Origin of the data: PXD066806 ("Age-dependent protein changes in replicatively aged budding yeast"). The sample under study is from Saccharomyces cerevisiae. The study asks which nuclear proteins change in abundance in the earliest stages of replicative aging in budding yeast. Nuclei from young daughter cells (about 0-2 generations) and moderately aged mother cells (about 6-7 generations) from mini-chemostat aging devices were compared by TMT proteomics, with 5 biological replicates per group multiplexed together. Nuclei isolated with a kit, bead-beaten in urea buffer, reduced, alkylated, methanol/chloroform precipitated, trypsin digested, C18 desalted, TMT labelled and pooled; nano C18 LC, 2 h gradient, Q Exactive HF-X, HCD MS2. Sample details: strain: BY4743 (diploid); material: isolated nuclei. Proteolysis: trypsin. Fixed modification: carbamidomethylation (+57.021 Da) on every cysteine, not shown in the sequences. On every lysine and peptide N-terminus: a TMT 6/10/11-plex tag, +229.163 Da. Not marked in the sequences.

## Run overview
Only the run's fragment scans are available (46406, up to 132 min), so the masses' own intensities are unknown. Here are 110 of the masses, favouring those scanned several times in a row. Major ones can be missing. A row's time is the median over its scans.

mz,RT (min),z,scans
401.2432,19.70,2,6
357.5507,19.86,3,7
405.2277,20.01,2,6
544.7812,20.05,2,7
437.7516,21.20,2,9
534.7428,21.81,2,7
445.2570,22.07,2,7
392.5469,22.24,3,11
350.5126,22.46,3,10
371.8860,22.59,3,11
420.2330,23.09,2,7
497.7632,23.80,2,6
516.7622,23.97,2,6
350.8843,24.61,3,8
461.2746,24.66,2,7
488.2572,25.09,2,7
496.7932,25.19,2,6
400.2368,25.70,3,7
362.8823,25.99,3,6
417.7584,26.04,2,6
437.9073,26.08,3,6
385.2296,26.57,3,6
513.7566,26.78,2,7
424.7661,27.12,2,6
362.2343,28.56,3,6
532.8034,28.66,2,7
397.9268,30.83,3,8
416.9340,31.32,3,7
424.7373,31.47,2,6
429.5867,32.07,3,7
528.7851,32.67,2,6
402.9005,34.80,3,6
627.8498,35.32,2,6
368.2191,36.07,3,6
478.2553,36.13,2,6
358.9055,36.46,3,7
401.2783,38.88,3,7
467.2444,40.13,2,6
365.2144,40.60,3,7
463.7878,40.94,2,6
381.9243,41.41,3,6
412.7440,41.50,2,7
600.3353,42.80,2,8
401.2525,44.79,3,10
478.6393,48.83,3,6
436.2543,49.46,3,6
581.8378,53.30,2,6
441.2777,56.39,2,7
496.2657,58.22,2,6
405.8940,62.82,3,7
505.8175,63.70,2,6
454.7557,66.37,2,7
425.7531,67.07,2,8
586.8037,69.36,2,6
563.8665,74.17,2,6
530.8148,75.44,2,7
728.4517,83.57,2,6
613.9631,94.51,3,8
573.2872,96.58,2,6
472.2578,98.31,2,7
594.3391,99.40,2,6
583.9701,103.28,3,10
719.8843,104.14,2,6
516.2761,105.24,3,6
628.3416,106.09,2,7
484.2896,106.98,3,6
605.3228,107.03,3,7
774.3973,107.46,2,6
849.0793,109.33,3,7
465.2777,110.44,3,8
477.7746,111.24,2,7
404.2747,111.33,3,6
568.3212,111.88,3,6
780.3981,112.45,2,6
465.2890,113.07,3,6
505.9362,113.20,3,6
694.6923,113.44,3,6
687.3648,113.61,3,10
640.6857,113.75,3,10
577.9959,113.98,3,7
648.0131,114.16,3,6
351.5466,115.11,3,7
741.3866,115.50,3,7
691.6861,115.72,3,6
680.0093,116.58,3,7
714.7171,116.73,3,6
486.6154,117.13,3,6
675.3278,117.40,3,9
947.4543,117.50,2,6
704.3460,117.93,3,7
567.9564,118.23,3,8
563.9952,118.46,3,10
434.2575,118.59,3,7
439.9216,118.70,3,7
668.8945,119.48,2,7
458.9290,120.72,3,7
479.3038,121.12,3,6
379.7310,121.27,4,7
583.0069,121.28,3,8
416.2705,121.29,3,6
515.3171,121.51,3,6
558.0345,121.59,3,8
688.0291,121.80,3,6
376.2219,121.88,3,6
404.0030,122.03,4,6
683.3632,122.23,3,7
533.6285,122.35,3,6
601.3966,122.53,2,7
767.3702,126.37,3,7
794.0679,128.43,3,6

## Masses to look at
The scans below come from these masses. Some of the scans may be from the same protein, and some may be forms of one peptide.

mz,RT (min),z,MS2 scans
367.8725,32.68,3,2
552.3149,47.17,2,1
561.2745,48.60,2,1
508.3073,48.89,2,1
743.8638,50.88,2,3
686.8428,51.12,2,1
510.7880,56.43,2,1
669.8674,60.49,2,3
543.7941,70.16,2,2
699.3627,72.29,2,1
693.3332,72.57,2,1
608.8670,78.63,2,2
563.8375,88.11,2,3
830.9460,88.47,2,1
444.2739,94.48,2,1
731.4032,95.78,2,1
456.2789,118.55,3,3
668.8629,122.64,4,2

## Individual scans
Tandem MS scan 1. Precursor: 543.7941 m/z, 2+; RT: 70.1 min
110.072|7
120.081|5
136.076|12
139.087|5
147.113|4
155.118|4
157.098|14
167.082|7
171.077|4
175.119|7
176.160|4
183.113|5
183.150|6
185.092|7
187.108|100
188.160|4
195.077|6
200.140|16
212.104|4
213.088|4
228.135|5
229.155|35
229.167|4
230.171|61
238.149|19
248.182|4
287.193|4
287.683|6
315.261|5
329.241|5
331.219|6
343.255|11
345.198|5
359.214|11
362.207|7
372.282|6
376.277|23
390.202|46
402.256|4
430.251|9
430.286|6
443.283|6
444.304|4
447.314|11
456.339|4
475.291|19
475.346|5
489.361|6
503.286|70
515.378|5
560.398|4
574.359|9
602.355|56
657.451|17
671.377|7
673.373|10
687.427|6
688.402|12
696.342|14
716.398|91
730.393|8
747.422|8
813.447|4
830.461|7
First choice: CIVNPSPA, probable, 95%
Protein: Multifunctional protein URA2 (URA2, P07259)
What each peak is: internal PS-CO 157.10, internal PS-H2O 167.08, internal PS 185.09, y2+ 187.11, internal NP 212.10, tag ion 230.17, a1+ 362.21, b1+ 390.20, a2+ 475.29, b2+ 503.29, a3+ 574.36, b3+ 602.36, a4+ 688.40, b4+ 716.40, b5+ 813.45

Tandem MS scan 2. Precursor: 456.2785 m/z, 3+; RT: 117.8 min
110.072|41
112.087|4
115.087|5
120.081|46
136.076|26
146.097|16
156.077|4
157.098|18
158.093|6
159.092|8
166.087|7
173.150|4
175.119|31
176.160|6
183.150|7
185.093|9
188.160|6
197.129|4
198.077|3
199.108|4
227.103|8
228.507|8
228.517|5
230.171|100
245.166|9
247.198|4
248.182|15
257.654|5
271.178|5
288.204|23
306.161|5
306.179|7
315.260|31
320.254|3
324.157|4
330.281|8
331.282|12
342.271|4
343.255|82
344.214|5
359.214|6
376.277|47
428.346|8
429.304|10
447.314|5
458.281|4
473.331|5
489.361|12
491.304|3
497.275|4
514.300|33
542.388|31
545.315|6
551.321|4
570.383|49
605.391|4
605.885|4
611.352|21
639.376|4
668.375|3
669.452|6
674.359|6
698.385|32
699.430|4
First choice: INLVSPPELR, secure, 99%
Protein: Multifunctional protein URA2 (URA2, P07259)
What each peak is: Imm-R-NH3 112.09, internal SP-CO 157.10, y1-NH3+ 158.09, y1+ 175.12, internal SP 185.09, internal PE-CO 199.11, internal PE 227.10, tag ion 230.17, y4++ 257.65, y2-NH3+ 271.18, y2+ 288.20, y5++ 306.18, a1+ 315.26, internal PPE 324.16, b1+ 343.26, a2+ 429.30, y4-NH3+ 497.28, y4+ 514.30, a3+ 542.39, b3+ 570.38, y5+ 611.35, b4+ 669.45, y6+ 698.39

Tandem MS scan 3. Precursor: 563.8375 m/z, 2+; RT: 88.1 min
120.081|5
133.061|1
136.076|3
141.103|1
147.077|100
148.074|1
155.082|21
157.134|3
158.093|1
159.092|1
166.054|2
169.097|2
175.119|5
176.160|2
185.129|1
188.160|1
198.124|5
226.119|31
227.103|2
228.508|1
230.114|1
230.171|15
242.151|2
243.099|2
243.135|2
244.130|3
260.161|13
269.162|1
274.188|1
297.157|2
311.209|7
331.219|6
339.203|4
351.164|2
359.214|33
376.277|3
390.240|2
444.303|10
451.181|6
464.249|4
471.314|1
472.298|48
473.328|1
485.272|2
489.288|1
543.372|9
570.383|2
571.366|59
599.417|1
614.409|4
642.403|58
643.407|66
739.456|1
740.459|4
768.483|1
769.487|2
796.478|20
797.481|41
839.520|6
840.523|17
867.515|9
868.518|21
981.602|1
First choice: ELVAPGAIQ, secure, 99%
Protein: Multifunctional protein URA2 (URA2, P07259)
What each peak is: internal AP-CO 141.10, y1+ 147.08, internal PG 155.08, internal AI-CO 157.13, internal AP 169.10, internal AI 185.13, internal APG 226.12, tag ion 230.17, y2-H2O+ 242.15, y2-NH3+ 243.14, y2+ 260.16, internal APGA 297.16, a1+ 331.22, internal PGAI 339.20, b1+ 359.21, a2+ 444.30, b2+ 472.30, y5+ 485.27, a3+ 543.37, b3+ 571.37, a4+ 614.41, b4+ 642.40, b5+ 739.46, a6+ 768.48, b6+ 796.48, a7+ 839.52, b7+ 867.52

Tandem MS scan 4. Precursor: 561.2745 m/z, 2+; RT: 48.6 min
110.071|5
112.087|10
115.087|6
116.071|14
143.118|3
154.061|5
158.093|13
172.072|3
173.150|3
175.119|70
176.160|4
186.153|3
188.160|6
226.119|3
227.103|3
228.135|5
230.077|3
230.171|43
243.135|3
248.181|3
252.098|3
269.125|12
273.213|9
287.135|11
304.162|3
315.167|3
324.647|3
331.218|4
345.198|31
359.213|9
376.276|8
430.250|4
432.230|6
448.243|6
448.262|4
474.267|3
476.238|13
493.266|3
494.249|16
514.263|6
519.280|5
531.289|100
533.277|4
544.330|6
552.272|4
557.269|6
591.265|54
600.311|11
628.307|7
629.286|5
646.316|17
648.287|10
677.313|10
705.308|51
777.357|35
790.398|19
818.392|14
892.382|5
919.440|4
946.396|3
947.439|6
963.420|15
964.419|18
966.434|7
First choice: DMN[+0.9840]GGIER, secure, 99%
Protein: Multifunctional protein URA2 (URA2, P07259)
What each peak is: Imm-R-NH3 112.09, y1-NH3+ 158.09, y1+ 175.12, internal GGI 228.14, internal N[+0.9840]GG 230.08, tag ion 230.17, internal IE 243.14, y2-NH3+ 287.14, y2+ 304.16, b1+ 345.20, a2+ 448.24, y4+ 474.27, b2+ 476.24, y5-NH3+ 514.26, y5+ 531.29, parent-H2O++ 552.27, b3+ 591.27, y6-H2O+ 628.31, y6-NH3+ 629.29, y6+ 646.32, b4+ 648.29, a5+ 677.31, b5+ 705.31, y7+ 777.36, a6+ 790.40, b6+ 818.39, a7+ 919.44, b7+ 947.44

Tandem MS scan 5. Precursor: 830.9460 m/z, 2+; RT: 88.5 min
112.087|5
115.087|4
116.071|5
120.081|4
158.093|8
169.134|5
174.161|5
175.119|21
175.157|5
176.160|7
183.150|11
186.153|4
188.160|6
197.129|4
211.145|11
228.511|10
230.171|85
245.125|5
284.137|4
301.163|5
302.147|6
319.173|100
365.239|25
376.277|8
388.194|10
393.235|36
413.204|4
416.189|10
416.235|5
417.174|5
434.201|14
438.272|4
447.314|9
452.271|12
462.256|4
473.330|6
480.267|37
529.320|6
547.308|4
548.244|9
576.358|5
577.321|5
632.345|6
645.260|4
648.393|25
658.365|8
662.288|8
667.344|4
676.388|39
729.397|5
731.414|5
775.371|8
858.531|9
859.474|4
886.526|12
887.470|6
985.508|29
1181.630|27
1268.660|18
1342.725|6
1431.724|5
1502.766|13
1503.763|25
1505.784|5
First choice: YSPVPIINGGN[+0.9840]GSR, secure, 99%
Protein: Multifunctional protein URA2 (URA2, P07259)
What each peak is: Imm-R-NH3 112.09, y1-NH3+ 158.09, internal PV-CO 169.13, y1+ 175.12, internal PI-CO 183.15, internal PV 197.13, internal PI 211.15, tag ion 230.17, y2-NH3+ 245.13, y3-H2O+ 301.16, y3-NH3+ 302.15, y3+ 319.17, a1+ 365.24, b1+ 393.24, y4-H2O+ 416.19, y4-NH3+ 417.17, y4+ 434.20, internal PIIN 438.27, a2+ 452.27, b2-H2O+ 462.26, b2+ 480.27, y6+ 548.24, b3+ 577.32, y7-NH3+ 645.26, a4+ 648.39, y7+ 662.29, b4+ 676.39, y8+ 775.37, a6+ 858.53, b6+ 886.53, y10+ 985.51, y12+ 1181.63, y13+ 1268.66, b11+ 1342.73

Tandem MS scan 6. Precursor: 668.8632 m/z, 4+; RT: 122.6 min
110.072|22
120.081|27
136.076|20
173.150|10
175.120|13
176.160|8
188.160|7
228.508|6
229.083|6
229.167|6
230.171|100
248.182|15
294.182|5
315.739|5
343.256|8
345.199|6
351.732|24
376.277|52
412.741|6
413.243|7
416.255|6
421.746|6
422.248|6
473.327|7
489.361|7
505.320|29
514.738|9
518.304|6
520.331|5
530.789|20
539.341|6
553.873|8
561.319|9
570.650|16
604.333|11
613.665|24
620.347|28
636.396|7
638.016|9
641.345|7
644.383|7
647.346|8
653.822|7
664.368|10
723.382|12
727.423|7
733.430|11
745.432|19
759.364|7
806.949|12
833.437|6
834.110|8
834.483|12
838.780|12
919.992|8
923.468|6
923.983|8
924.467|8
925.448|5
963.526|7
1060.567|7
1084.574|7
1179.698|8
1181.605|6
First choice: KDENDKYEETIDEK, secure, 99%
Protein: Tricalbin-1 (TCB1, Q12466)
What each peak is: Imm-Y 136.08, tag ion 230.17, b2++ 351.73, y1+ 376.28, b3++ 416.26, y2+ 505.32, b5++ 530.79, b8+++ 570.65, b9+++ 613.67, y3+ 620.35, b10+++ 647.35, parent-H2O++++ 664.37, b12+++ 723.38, y4+ 733.43, y9++ 806.95, y5+ 834.48, b9++ 919.99, y6+ 963.53, b5+ 1060.57, b12++ 1084.57

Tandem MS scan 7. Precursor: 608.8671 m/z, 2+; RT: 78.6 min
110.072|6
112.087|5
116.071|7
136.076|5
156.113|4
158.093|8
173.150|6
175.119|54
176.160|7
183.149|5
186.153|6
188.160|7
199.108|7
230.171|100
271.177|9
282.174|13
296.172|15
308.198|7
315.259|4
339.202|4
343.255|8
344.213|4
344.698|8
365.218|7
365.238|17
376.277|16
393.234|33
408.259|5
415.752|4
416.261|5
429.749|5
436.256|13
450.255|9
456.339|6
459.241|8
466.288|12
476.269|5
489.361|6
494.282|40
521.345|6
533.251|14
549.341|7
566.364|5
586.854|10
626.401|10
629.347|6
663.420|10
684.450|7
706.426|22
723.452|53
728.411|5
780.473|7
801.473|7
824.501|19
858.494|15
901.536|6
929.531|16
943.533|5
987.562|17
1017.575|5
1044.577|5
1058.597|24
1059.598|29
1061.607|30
First choice: YTPPIGAIR, secure, 99%
Protein: Tricalbin-1 (TCB1, Q12466)
What each peak is: Imm-R-NH3 112.09, Imm-Y 136.08, y1-NH3+ 158.09, y1+ 175.12, tag ion 230.17, y2-NH3+ 271.18, internal PPI 308.20, internal PIGA 339.20, internal PPIG 365.22, a1+ 365.24, b1+ 393.23, y4+ 416.26, internal PPIGA 436.26, a2+ 466.29, b2-H2O+ 476.27, b2+ 494.28, internal PPIGAI 549.34, y6+ 626.40, y7-NH3+ 706.43, y7+ 723.45, b5+ 801.47, y8+ 824.50, b6+ 858.49, a7+ 901.54, b7+ 929.53

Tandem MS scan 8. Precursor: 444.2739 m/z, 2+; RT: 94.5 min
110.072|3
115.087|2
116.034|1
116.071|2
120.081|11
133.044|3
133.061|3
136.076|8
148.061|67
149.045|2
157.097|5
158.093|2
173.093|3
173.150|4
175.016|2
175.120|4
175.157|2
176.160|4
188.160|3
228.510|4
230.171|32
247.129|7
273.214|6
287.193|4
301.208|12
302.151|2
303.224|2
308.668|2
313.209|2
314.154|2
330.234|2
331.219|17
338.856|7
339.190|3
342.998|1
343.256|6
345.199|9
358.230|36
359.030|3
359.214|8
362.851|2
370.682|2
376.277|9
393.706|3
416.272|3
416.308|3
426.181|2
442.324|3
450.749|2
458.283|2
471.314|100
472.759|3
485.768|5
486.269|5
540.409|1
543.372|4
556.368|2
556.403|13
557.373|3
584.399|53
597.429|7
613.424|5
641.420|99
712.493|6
First choice: AGLLGVE, probable, 95%
Protein: Multifunctional protein URA2 (URA2, P07259)
What each peak is: y1+ 148.06, internal GV 157.10, tag ion 230.17, y2+ 247.13, a1+ 273.21, b1+ 301.21, a2+ 330.23, b2+ 358.23, b3+ 471.31, a4+ 556.40, b4+ 584.40, a5+ 613.42, b5+ 641.42

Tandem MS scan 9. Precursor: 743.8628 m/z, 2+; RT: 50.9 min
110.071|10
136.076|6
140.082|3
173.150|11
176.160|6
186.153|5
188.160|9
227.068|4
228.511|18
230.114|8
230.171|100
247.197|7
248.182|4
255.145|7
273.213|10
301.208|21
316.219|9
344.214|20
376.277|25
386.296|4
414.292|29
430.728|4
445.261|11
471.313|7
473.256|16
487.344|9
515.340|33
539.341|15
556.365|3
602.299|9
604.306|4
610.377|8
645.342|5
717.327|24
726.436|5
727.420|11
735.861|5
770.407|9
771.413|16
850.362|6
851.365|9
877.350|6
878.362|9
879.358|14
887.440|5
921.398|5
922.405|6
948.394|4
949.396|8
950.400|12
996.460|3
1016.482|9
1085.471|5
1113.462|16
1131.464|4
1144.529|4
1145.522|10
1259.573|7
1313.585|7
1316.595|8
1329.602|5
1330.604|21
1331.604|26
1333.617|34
First choice: NEEDCAYK, secure, 99%
Protein: Tricalbin-1 (TCB1, Q12466)
What each peak is: Imm-Y 136.08, tag ion 230.17, a1+ 316.22, b1+ 344.21, y1+ 376.28, a2+ 445.26, b2+ 473.26, y2+ 539.34, b3+ 602.30, y3+ 610.38, b4+ 717.33, y4+ 770.41, b5+ 877.35, b6+ 948.39, y6-H2O+ 996.46

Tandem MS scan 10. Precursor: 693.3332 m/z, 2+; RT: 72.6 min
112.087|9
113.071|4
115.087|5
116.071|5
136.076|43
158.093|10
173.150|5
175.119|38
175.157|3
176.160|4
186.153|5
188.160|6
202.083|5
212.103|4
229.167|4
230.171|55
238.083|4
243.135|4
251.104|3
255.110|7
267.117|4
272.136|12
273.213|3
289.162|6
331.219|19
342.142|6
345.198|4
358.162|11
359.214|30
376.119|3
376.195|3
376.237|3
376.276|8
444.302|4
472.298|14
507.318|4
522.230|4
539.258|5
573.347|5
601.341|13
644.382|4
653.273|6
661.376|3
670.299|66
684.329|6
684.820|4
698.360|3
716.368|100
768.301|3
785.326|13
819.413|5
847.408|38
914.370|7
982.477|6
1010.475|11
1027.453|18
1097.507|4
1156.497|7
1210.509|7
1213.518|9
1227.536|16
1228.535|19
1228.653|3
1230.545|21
First choice: ELEDMYSNR, secure, 99%
Protein: Tricalbin-1 (TCB1, Q12466)
What each peak is: Imm-R-NH3 112.09, Imm-Y 136.08, y1-NH3+ 158.09, y1+ 175.12, internal SN 202.08, tag ion 230.17, internal LE 243.14, internal YS 251.10, y2-NH3+ 272.14, y2+ 289.16, a1+ 331.22, internal LED 358.16, b1+ 359.21, internal EDM 376.12, y3+ 376.20, a2+ 444.30, b2+ 472.30, y4-NH3+ 522.23, y4+ 539.26, a3+ 573.35, b3+ 601.34, y5-NH3+ 653.27, y5+ 670.30, parent-H2O++ 684.33, parent-NH3++ 684.82, b4-H2O+ 698.36, b4+ 716.37, y6-NH3+ 768.30, y6+ 785.33, a5+ 819.41, b5+ 847.41, y7+ 914.37, a6+ 982.48, b6+ 1010.48, y8+ 1027.45, b7+ 1097.51

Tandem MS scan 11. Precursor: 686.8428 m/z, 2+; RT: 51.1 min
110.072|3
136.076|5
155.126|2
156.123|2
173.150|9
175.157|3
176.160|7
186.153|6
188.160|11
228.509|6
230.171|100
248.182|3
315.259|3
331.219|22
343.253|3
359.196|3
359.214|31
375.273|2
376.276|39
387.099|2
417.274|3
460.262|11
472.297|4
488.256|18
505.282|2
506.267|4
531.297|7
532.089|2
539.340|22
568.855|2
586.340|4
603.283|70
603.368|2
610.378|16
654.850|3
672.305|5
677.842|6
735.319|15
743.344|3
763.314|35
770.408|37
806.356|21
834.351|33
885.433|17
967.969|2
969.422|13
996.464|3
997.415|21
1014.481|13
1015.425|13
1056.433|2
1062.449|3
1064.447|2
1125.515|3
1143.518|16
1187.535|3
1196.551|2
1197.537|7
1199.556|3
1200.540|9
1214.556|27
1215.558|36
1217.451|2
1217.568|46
Against scan 9, the neutral mass is about 114.04 Da lighter. Recurring here: scan 9's y1+, y2+, y3+ and y4+. Moved by the same mass: that scan's b2+ to 359.21 (b1+ here), b3+ to 488.26 (b2+ here), b4+ to 603.28 (b3+ here), b5+ to 763.31 (b4+ here), b6+ to 834.35 (b5+ here).
First choice: EEDCAYK, secure, 99%
Protein: Tricalbin-1 (TCB1, Q12466)
What each peak is: Imm-Y 136.08, tag ion 230.17, a1+ 331.22, b1+ 359.21, y1+ 376.28, a2+ 460.26, b2+ 488.26, y2+ 539.34, b3+ 603.28, y3+ 610.38, parent-H2O++ 677.84, a4+ 735.32, b4+ 763.31, y4+ 770.41, a5+ 806.36, b5+ 834.35, y5+ 885.43, a6+ 969.42, y6-H2O+ 996.46, b6+ 997.42, y6+ 1014.48

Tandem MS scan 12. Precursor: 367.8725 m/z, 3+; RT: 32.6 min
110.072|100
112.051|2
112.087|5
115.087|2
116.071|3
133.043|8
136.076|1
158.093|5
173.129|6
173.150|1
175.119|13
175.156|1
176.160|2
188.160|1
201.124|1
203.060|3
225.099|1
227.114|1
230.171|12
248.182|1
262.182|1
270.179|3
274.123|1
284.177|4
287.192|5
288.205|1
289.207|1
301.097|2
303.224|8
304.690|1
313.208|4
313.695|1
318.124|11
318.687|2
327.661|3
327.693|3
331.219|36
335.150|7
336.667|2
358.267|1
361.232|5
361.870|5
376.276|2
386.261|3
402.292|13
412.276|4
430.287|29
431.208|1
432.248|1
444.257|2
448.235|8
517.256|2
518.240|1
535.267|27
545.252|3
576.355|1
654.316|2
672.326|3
First choice: TVHSLCR, secure, 99%
Protein: Multifunctional protein URA2 (URA2, P07259)
What each peak is: Imm-H 110.07, Imm-R-NH3 112.09, Imm-C(cam) 133.04, y1-NH3+ 158.09, internal SL-CO 173.13, y1+ 175.12, internal SL 201.12, internal HS 225.10, tag ion 230.17, internal LC 274.12, b3++ 284.18, a1+ 303.22, y2-NH3+ 318.12, b4-H2O++ 318.69, y5-H2O++ 327.66, b4++ 327.69, b1+ 331.22, y2+ 335.15, y5++ 336.67, parent-H2O+++ 361.87, a2+ 402.29, b2-H2O+ 412.28, b2+ 430.29, y3-NH3+ 431.21, y3+ 448.24, y4-H2O+ 517.26, y4-NH3+ 518.24, y4+ 535.27, y5-H2O+ 654.32, y5+ 672.33

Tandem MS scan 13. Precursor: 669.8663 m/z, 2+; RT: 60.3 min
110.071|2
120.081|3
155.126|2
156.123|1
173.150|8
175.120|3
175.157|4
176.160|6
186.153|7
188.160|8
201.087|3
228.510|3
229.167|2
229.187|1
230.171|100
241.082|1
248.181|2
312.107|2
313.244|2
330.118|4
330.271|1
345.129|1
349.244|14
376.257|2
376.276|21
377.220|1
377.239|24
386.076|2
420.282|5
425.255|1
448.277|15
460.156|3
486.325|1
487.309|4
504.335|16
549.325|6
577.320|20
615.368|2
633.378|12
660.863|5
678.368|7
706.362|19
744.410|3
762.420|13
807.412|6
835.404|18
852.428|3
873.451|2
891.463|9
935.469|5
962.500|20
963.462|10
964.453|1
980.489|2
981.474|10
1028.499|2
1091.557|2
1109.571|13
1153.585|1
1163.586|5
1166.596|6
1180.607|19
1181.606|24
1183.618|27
First choice: FAEEEQK, secure, 99%
Protein: Tricalbin-1 (TCB1, Q12466)
What each peak is: Imm-F 120.08, internal AE 201.09, tag ion 230.17, a1+ 349.24, y1+ 376.28, b1+ 377.24, a2+ 420.28, b2+ 448.28, y2-H2O+ 486.33, y2-NH3+ 487.31, y2+ 504.34, a3+ 549.33, b3+ 577.32, y3-H2O+ 615.37, y3+ 633.38, parent-H2O++ 660.86, a4+ 678.37, b4+ 706.36, y4-H2O+ 744.41, y4+ 762.42, a5+ 807.41, b5+ 835.40, y5-H2O+ 873.45, y5+ 891.46, a6+ 935.47, y6+ 962.50, b6+ 963.46

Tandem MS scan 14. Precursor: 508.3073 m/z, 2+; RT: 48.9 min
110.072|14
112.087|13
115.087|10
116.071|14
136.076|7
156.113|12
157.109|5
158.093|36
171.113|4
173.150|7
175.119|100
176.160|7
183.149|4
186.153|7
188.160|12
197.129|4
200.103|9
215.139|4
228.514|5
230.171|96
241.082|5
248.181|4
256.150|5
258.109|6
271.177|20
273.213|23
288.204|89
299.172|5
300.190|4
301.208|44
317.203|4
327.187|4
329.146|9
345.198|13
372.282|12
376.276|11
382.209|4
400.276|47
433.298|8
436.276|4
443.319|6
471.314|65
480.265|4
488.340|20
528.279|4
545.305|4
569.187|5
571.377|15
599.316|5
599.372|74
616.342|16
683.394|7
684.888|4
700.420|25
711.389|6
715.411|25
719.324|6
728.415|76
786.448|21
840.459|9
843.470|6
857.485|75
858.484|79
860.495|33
First choice: AVAQELR, secure, 99%
Protein: Multifunctional protein URA2 (URA2, P07259)
What each peak is: Imm-R-NH3 112.09, y1-H2O+ 157.11, y1-NH3+ 158.09, internal VA 171.11, y1+ 175.12, internal AQ 200.10, tag ion 230.17, internal QE 258.11, y2-NH3+ 271.18, a1+ 273.21, y2+ 288.20, internal VAQ 299.17, b1+ 301.21, internal AQE 329.15, a2+ 372.28, b2+ 400.28, a3+ 443.32, b3+ 471.31, y4-NH3+ 528.28, y4+ 545.31, a4+ 571.38, y5-NH3+ 599.32, b4+ 599.37, y5+ 616.34, a5+ 700.42, b5-NH3+ 711.39, y6+ 715.41, b5+ 728.42

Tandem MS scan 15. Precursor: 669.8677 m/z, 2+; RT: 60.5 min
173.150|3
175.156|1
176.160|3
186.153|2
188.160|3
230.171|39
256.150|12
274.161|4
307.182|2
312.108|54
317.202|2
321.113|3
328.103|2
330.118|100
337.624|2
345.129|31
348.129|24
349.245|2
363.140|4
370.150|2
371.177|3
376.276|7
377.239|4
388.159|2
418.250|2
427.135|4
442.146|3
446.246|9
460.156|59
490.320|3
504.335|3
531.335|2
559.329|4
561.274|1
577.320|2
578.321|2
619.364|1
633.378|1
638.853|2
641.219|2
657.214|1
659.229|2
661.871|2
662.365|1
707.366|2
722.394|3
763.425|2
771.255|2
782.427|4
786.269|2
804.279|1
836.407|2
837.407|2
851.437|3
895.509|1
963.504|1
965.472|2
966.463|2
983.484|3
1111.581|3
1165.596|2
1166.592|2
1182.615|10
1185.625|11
The same precursor as scan 13 and at about the same time. The peaks in common include that scan's b1+, b3+, y1+, y2+ and y3+.
First choice: FAEEEQK, probable, 90%
Protein: Tricalbin-1 (TCB1, Q12466)
What each peak is: tag ion 230.17, a1+ 349.25, y1+ 376.28, b1+ 377.24, y2+ 504.34, b3+ 577.32, y3+ 633.38

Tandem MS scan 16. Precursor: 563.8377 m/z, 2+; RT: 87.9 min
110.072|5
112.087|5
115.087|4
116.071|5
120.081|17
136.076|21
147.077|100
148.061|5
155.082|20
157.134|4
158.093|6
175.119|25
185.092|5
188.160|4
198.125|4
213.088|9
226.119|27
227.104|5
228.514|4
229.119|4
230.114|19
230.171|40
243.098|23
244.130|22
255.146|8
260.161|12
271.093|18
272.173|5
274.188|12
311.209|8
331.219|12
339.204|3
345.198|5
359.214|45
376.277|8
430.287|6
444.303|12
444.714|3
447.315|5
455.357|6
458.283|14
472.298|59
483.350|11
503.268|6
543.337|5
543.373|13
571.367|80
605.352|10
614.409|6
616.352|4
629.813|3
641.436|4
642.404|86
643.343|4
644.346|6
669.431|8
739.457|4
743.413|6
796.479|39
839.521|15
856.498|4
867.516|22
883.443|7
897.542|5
Same precursor as scan 3 and at about the same time. The peaks in common include scan 3's b2+, b3+, b4+, b5+, b6+, b7+, y1+ and y2+.
First choice: ELVAPGAIQ, secure, 99%
Protein: Multifunctional protein URA2 (URA2, P07259)
What each peak is: y1+ 147.08, internal PG 155.08, internal APG 226.12, tag ion 230.17, y2+ 260.16, a1+ 331.22, internal PGAI 339.20, b1+ 359.21, a2+ 444.30, b2+ 472.30, a3+ 543.37, b3+ 571.37, a4+ 614.41, b4+ 642.40, b5+ 739.46, b6+ 796.48, a7+ 839.52, b7+ 867.52

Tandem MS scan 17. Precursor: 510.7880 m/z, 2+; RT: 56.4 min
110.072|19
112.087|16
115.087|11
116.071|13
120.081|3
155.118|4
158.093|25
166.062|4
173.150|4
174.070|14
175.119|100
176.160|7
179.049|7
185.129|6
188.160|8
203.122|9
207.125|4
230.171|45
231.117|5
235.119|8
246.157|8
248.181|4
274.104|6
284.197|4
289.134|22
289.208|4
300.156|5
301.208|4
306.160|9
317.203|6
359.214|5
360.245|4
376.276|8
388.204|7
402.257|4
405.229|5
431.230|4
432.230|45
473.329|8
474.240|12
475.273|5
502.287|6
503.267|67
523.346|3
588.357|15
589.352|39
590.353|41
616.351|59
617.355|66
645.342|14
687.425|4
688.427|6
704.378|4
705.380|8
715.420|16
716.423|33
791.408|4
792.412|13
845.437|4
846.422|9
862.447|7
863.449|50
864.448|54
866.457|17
First choice: SDAIVMR, secure, 99%
Protein: Multifunctional protein URA2 (URA2, P07259)
What each peak is: Imm-R-NH3 112.09, y1-NH3+ 158.09, y1+ 175.12, internal AI 185.13, internal VM-CO 203.12, tag ion 230.17, internal VM 231.12, internal AIV 284.20, y2-NH3+ 289.13, a1+ 289.21, internal DAI 300.16, y2+ 306.16, b1+ 317.20, y3-NH3+ 388.20, y3+ 405.23, b2+ 432.23, a3+ 475.27, b3+ 503.27, a4+ 588.36, y5+ 589.35, b4+ 616.35, a5+ 687.43, y6+ 704.38, b5+ 715.42

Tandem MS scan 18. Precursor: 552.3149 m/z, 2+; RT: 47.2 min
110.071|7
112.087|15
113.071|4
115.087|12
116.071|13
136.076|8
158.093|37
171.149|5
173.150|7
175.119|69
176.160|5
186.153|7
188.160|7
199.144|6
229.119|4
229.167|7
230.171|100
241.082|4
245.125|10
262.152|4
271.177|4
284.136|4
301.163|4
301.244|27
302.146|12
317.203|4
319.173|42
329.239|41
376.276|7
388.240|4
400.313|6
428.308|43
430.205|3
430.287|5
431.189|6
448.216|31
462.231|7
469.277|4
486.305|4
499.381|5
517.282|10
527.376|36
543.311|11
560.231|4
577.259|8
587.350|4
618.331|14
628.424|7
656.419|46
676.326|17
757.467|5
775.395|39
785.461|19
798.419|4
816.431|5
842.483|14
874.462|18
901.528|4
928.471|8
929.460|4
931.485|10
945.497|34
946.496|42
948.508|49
First choice: VVVEEGSR, secure, 99%
Protein: Tricalbin-1 (TCB1, Q12466)
What each peak is: Imm-R-NH3 112.09, y1-NH3+ 158.09, internal VV-CO 171.15, y1+ 175.12, internal VV 199.14, internal VE 229.12, tag ion 230.17, y2-NH3+ 245.13, y2+ 262.15, y3-H2O+ 301.16, a1+ 301.24, y3-NH3+ 302.15, y3+ 319.17, b1+ 329.24, a2+ 400.31, b2+ 428.31, y4-H2O+ 430.21, y4-NH3+ 431.19, y4+ 448.22, a3+ 499.38, b3+ 527.38, parent-H2O++ 543.31, y5-NH3+ 560.23, y5+ 577.26, a4+ 628.42, b4+ 656.42, y6+ 676.33, a5+ 757.47, y7+ 775.40, b5+ 785.46, b6+ 842.48

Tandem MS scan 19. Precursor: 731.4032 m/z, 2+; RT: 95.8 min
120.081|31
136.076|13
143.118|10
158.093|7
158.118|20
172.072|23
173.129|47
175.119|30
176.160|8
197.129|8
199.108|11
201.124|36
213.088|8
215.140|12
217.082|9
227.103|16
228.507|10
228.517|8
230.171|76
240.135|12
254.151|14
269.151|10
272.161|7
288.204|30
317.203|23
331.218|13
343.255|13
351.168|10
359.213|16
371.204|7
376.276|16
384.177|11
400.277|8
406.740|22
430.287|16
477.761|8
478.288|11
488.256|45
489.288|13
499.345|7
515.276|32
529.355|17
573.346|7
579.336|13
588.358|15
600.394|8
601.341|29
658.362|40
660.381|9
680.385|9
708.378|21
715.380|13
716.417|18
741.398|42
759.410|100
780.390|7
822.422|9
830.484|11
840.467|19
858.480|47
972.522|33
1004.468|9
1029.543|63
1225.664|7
First choice: EEIGTVNGITVT, secure, 99%
Protein: Multifunctional protein URA2 (URA2, P07259)
What each peak is: y2-H2O+ 201.12, tag ion 230.17, internal IGT-H2O 254.15, internal IGT 272.16, a1+ 331.22, b1+ 359.21, b2+ 488.26, a3+ 573.35, b3+ 601.34, b4+ 658.36, b5-H2O+ 741.40, b5+ 759.41, a6+ 830.48, b6-H2O+ 840.47, b6+ 858.48, b7+ 972.52, b8+ 1029.54, b10-H2O+ 1225.66

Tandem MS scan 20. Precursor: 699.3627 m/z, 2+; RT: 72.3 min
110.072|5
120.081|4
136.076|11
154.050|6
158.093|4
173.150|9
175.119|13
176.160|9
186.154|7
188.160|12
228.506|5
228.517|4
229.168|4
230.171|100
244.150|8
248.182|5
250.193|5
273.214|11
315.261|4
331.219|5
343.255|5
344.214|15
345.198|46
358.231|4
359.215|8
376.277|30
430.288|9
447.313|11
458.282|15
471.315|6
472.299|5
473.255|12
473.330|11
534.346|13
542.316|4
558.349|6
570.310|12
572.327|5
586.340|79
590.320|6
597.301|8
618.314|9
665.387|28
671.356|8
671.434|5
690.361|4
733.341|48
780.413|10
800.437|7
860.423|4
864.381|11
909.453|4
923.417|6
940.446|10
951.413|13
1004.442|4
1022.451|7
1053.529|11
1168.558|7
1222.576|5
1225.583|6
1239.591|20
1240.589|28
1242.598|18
First choice: DLCDMSAK, secure, 99%
Protein: Tricalbin-1 (TCB1, Q12466)
What each peak is: tag ion 230.17, b1+ 345.20, y1+ 376.28, a2+ 430.29, y2+ 447.31, b2+ 458.28, y3+ 534.35, a3+ 590.32, b3+ 618.31, y4+ 665.39, parent-H2O++ 690.36, b4+ 733.34, y5+ 780.41, b5+ 864.38, y6-NH3+ 923.42, y6+ 940.45, b6+ 951.41, b7-H2O+ 1004.44, b7+ 1022.45, y7+ 1053.53

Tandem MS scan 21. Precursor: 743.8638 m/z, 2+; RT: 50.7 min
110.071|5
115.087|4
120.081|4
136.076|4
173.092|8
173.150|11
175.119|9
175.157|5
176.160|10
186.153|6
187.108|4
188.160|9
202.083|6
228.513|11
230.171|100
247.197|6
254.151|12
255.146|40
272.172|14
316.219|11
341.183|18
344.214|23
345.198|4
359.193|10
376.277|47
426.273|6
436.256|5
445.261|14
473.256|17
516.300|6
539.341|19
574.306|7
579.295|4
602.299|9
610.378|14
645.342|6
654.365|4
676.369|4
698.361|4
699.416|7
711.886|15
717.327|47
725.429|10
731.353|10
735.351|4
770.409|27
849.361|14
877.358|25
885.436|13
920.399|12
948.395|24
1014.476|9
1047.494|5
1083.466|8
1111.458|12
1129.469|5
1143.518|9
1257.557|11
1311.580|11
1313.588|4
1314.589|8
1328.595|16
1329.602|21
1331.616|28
The same precursor as scan 9 and at about the same time. Shared peaks include that scan's b3+, b4+, b5+, b6+, y1+, y2+, y3+ and y4+.
First choice: NEEDCAYK, secure, 99%
Protein: Tricalbin-1 (TCB1, Q12466)
What each peak is: Imm-Y 136.08, tag ion 230.17, a1+ 316.22, b1+ 344.21, y1+ 376.28, a2+ 445.26, b2+ 473.26, y2+ 539.34, a3+ 574.31, b3+ 602.30, y3+ 610.38, b4+ 717.33, parent-NH3++ 735.35, y4+ 770.41, a5+ 849.36, b5+ 877.36, y5+ 885.44, a6+ 920.40, b6+ 948.40, y6+ 1014.48, a7+ 1083.47, b7+ 1111.46, y7+ 1143.52

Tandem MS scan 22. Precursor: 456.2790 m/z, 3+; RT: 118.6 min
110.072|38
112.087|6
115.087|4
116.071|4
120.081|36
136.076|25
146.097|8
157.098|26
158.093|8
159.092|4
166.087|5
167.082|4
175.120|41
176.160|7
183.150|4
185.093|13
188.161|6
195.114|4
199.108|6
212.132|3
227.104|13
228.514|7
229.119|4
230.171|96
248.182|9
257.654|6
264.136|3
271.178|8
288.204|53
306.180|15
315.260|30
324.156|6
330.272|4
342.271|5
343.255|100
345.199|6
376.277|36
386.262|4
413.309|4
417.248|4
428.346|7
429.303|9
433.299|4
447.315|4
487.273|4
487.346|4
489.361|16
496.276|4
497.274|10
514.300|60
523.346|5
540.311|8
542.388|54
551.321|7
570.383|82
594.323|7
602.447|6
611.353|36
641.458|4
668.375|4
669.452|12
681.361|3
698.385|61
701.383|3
The same precursor as scan 2. Recurring here: scan 2's b4+, y1+, y2+, y4+, y4++, y5+, y5++ and y6+.
First choice: INLVSPPELR, secure, 99%
Protein: Multifunctional protein URA2 (URA2, P07259)
What each peak is: Imm-R-NH3 112.09, internal SP-CO 157.10, y1-NH3+ 158.09, internal SP-H2O 167.08, y1+ 175.12, internal SP 185.09, internal PP 195.11, internal PE-CO 199.11, internal PE 227.10, tag ion 230.17, y4++ 257.65, y2-NH3+ 271.18, y2+ 288.20, y5++ 306.18, a1+ 315.26, internal PPE 324.16, b1+ 343.26, y3+ 417.25, a2+ 429.30, y4-NH3+ 497.27, y4+ 514.30, a3+ 542.39, b3+ 570.38, y5-NH3+ 594.32, y5+ 611.35, a4+ 641.46, b4+ 669.45, y6-NH3+ 681.36, y6+ 698.39

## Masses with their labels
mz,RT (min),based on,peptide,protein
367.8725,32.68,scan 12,TVHSLCR,URA2
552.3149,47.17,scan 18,VVVEEGSR,TCB1
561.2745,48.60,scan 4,DMN[+0.9840]GGIER,URA2
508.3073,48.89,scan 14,AVAQELR,URA2
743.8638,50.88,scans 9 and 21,NEEDCAYK,TCB1
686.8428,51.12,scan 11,EEDCAYK,TCB1
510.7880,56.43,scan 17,SDAIVMR,URA2
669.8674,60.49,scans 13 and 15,FAEEEQK,TCB1
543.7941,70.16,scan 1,CIVNPSPA,URA2
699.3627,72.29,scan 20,DLCDMSAK,TCB1
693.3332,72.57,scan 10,ELEDMYSNR,TCB1
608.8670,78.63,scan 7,YTPPIGAIR,TCB1
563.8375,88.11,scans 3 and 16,ELVAPGAIQ,URA2
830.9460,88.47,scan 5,YSPVPIINGGN[+0.9840]GSR,URA2
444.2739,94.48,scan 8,AGLLGVE,URA2
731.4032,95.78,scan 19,EEIGTVNGITVT,URA2
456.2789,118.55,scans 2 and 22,INLVSPPELR,URA2
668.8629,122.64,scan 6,KDENDKYEETIDEK,TCB1

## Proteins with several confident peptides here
- Scans 1, 2, 3, 4, 5, 8, 12, 14, 16, 17, 19 and 22: 10 peptides of Multifunctional protein URA2 (URA2, P07259). These scans cover residues 1802-1809, 1832-1839, 1891-1899, 1929-1935, 2005-2011, 2024-2037, 2052-2063, 2073-2079, 2088-2097 and 2109-2115 of its 2214 residues.
- Scans 6, 7, 9, 10, 11, 13, 15, 18, 20 and 21: 8 peptides of Tricalbin-1 (TCB1, Q12466). These scans cover residues 259-266, 533-547, 653-661, 750-763, 840-848 and 1023-1030 of its 1186 residues.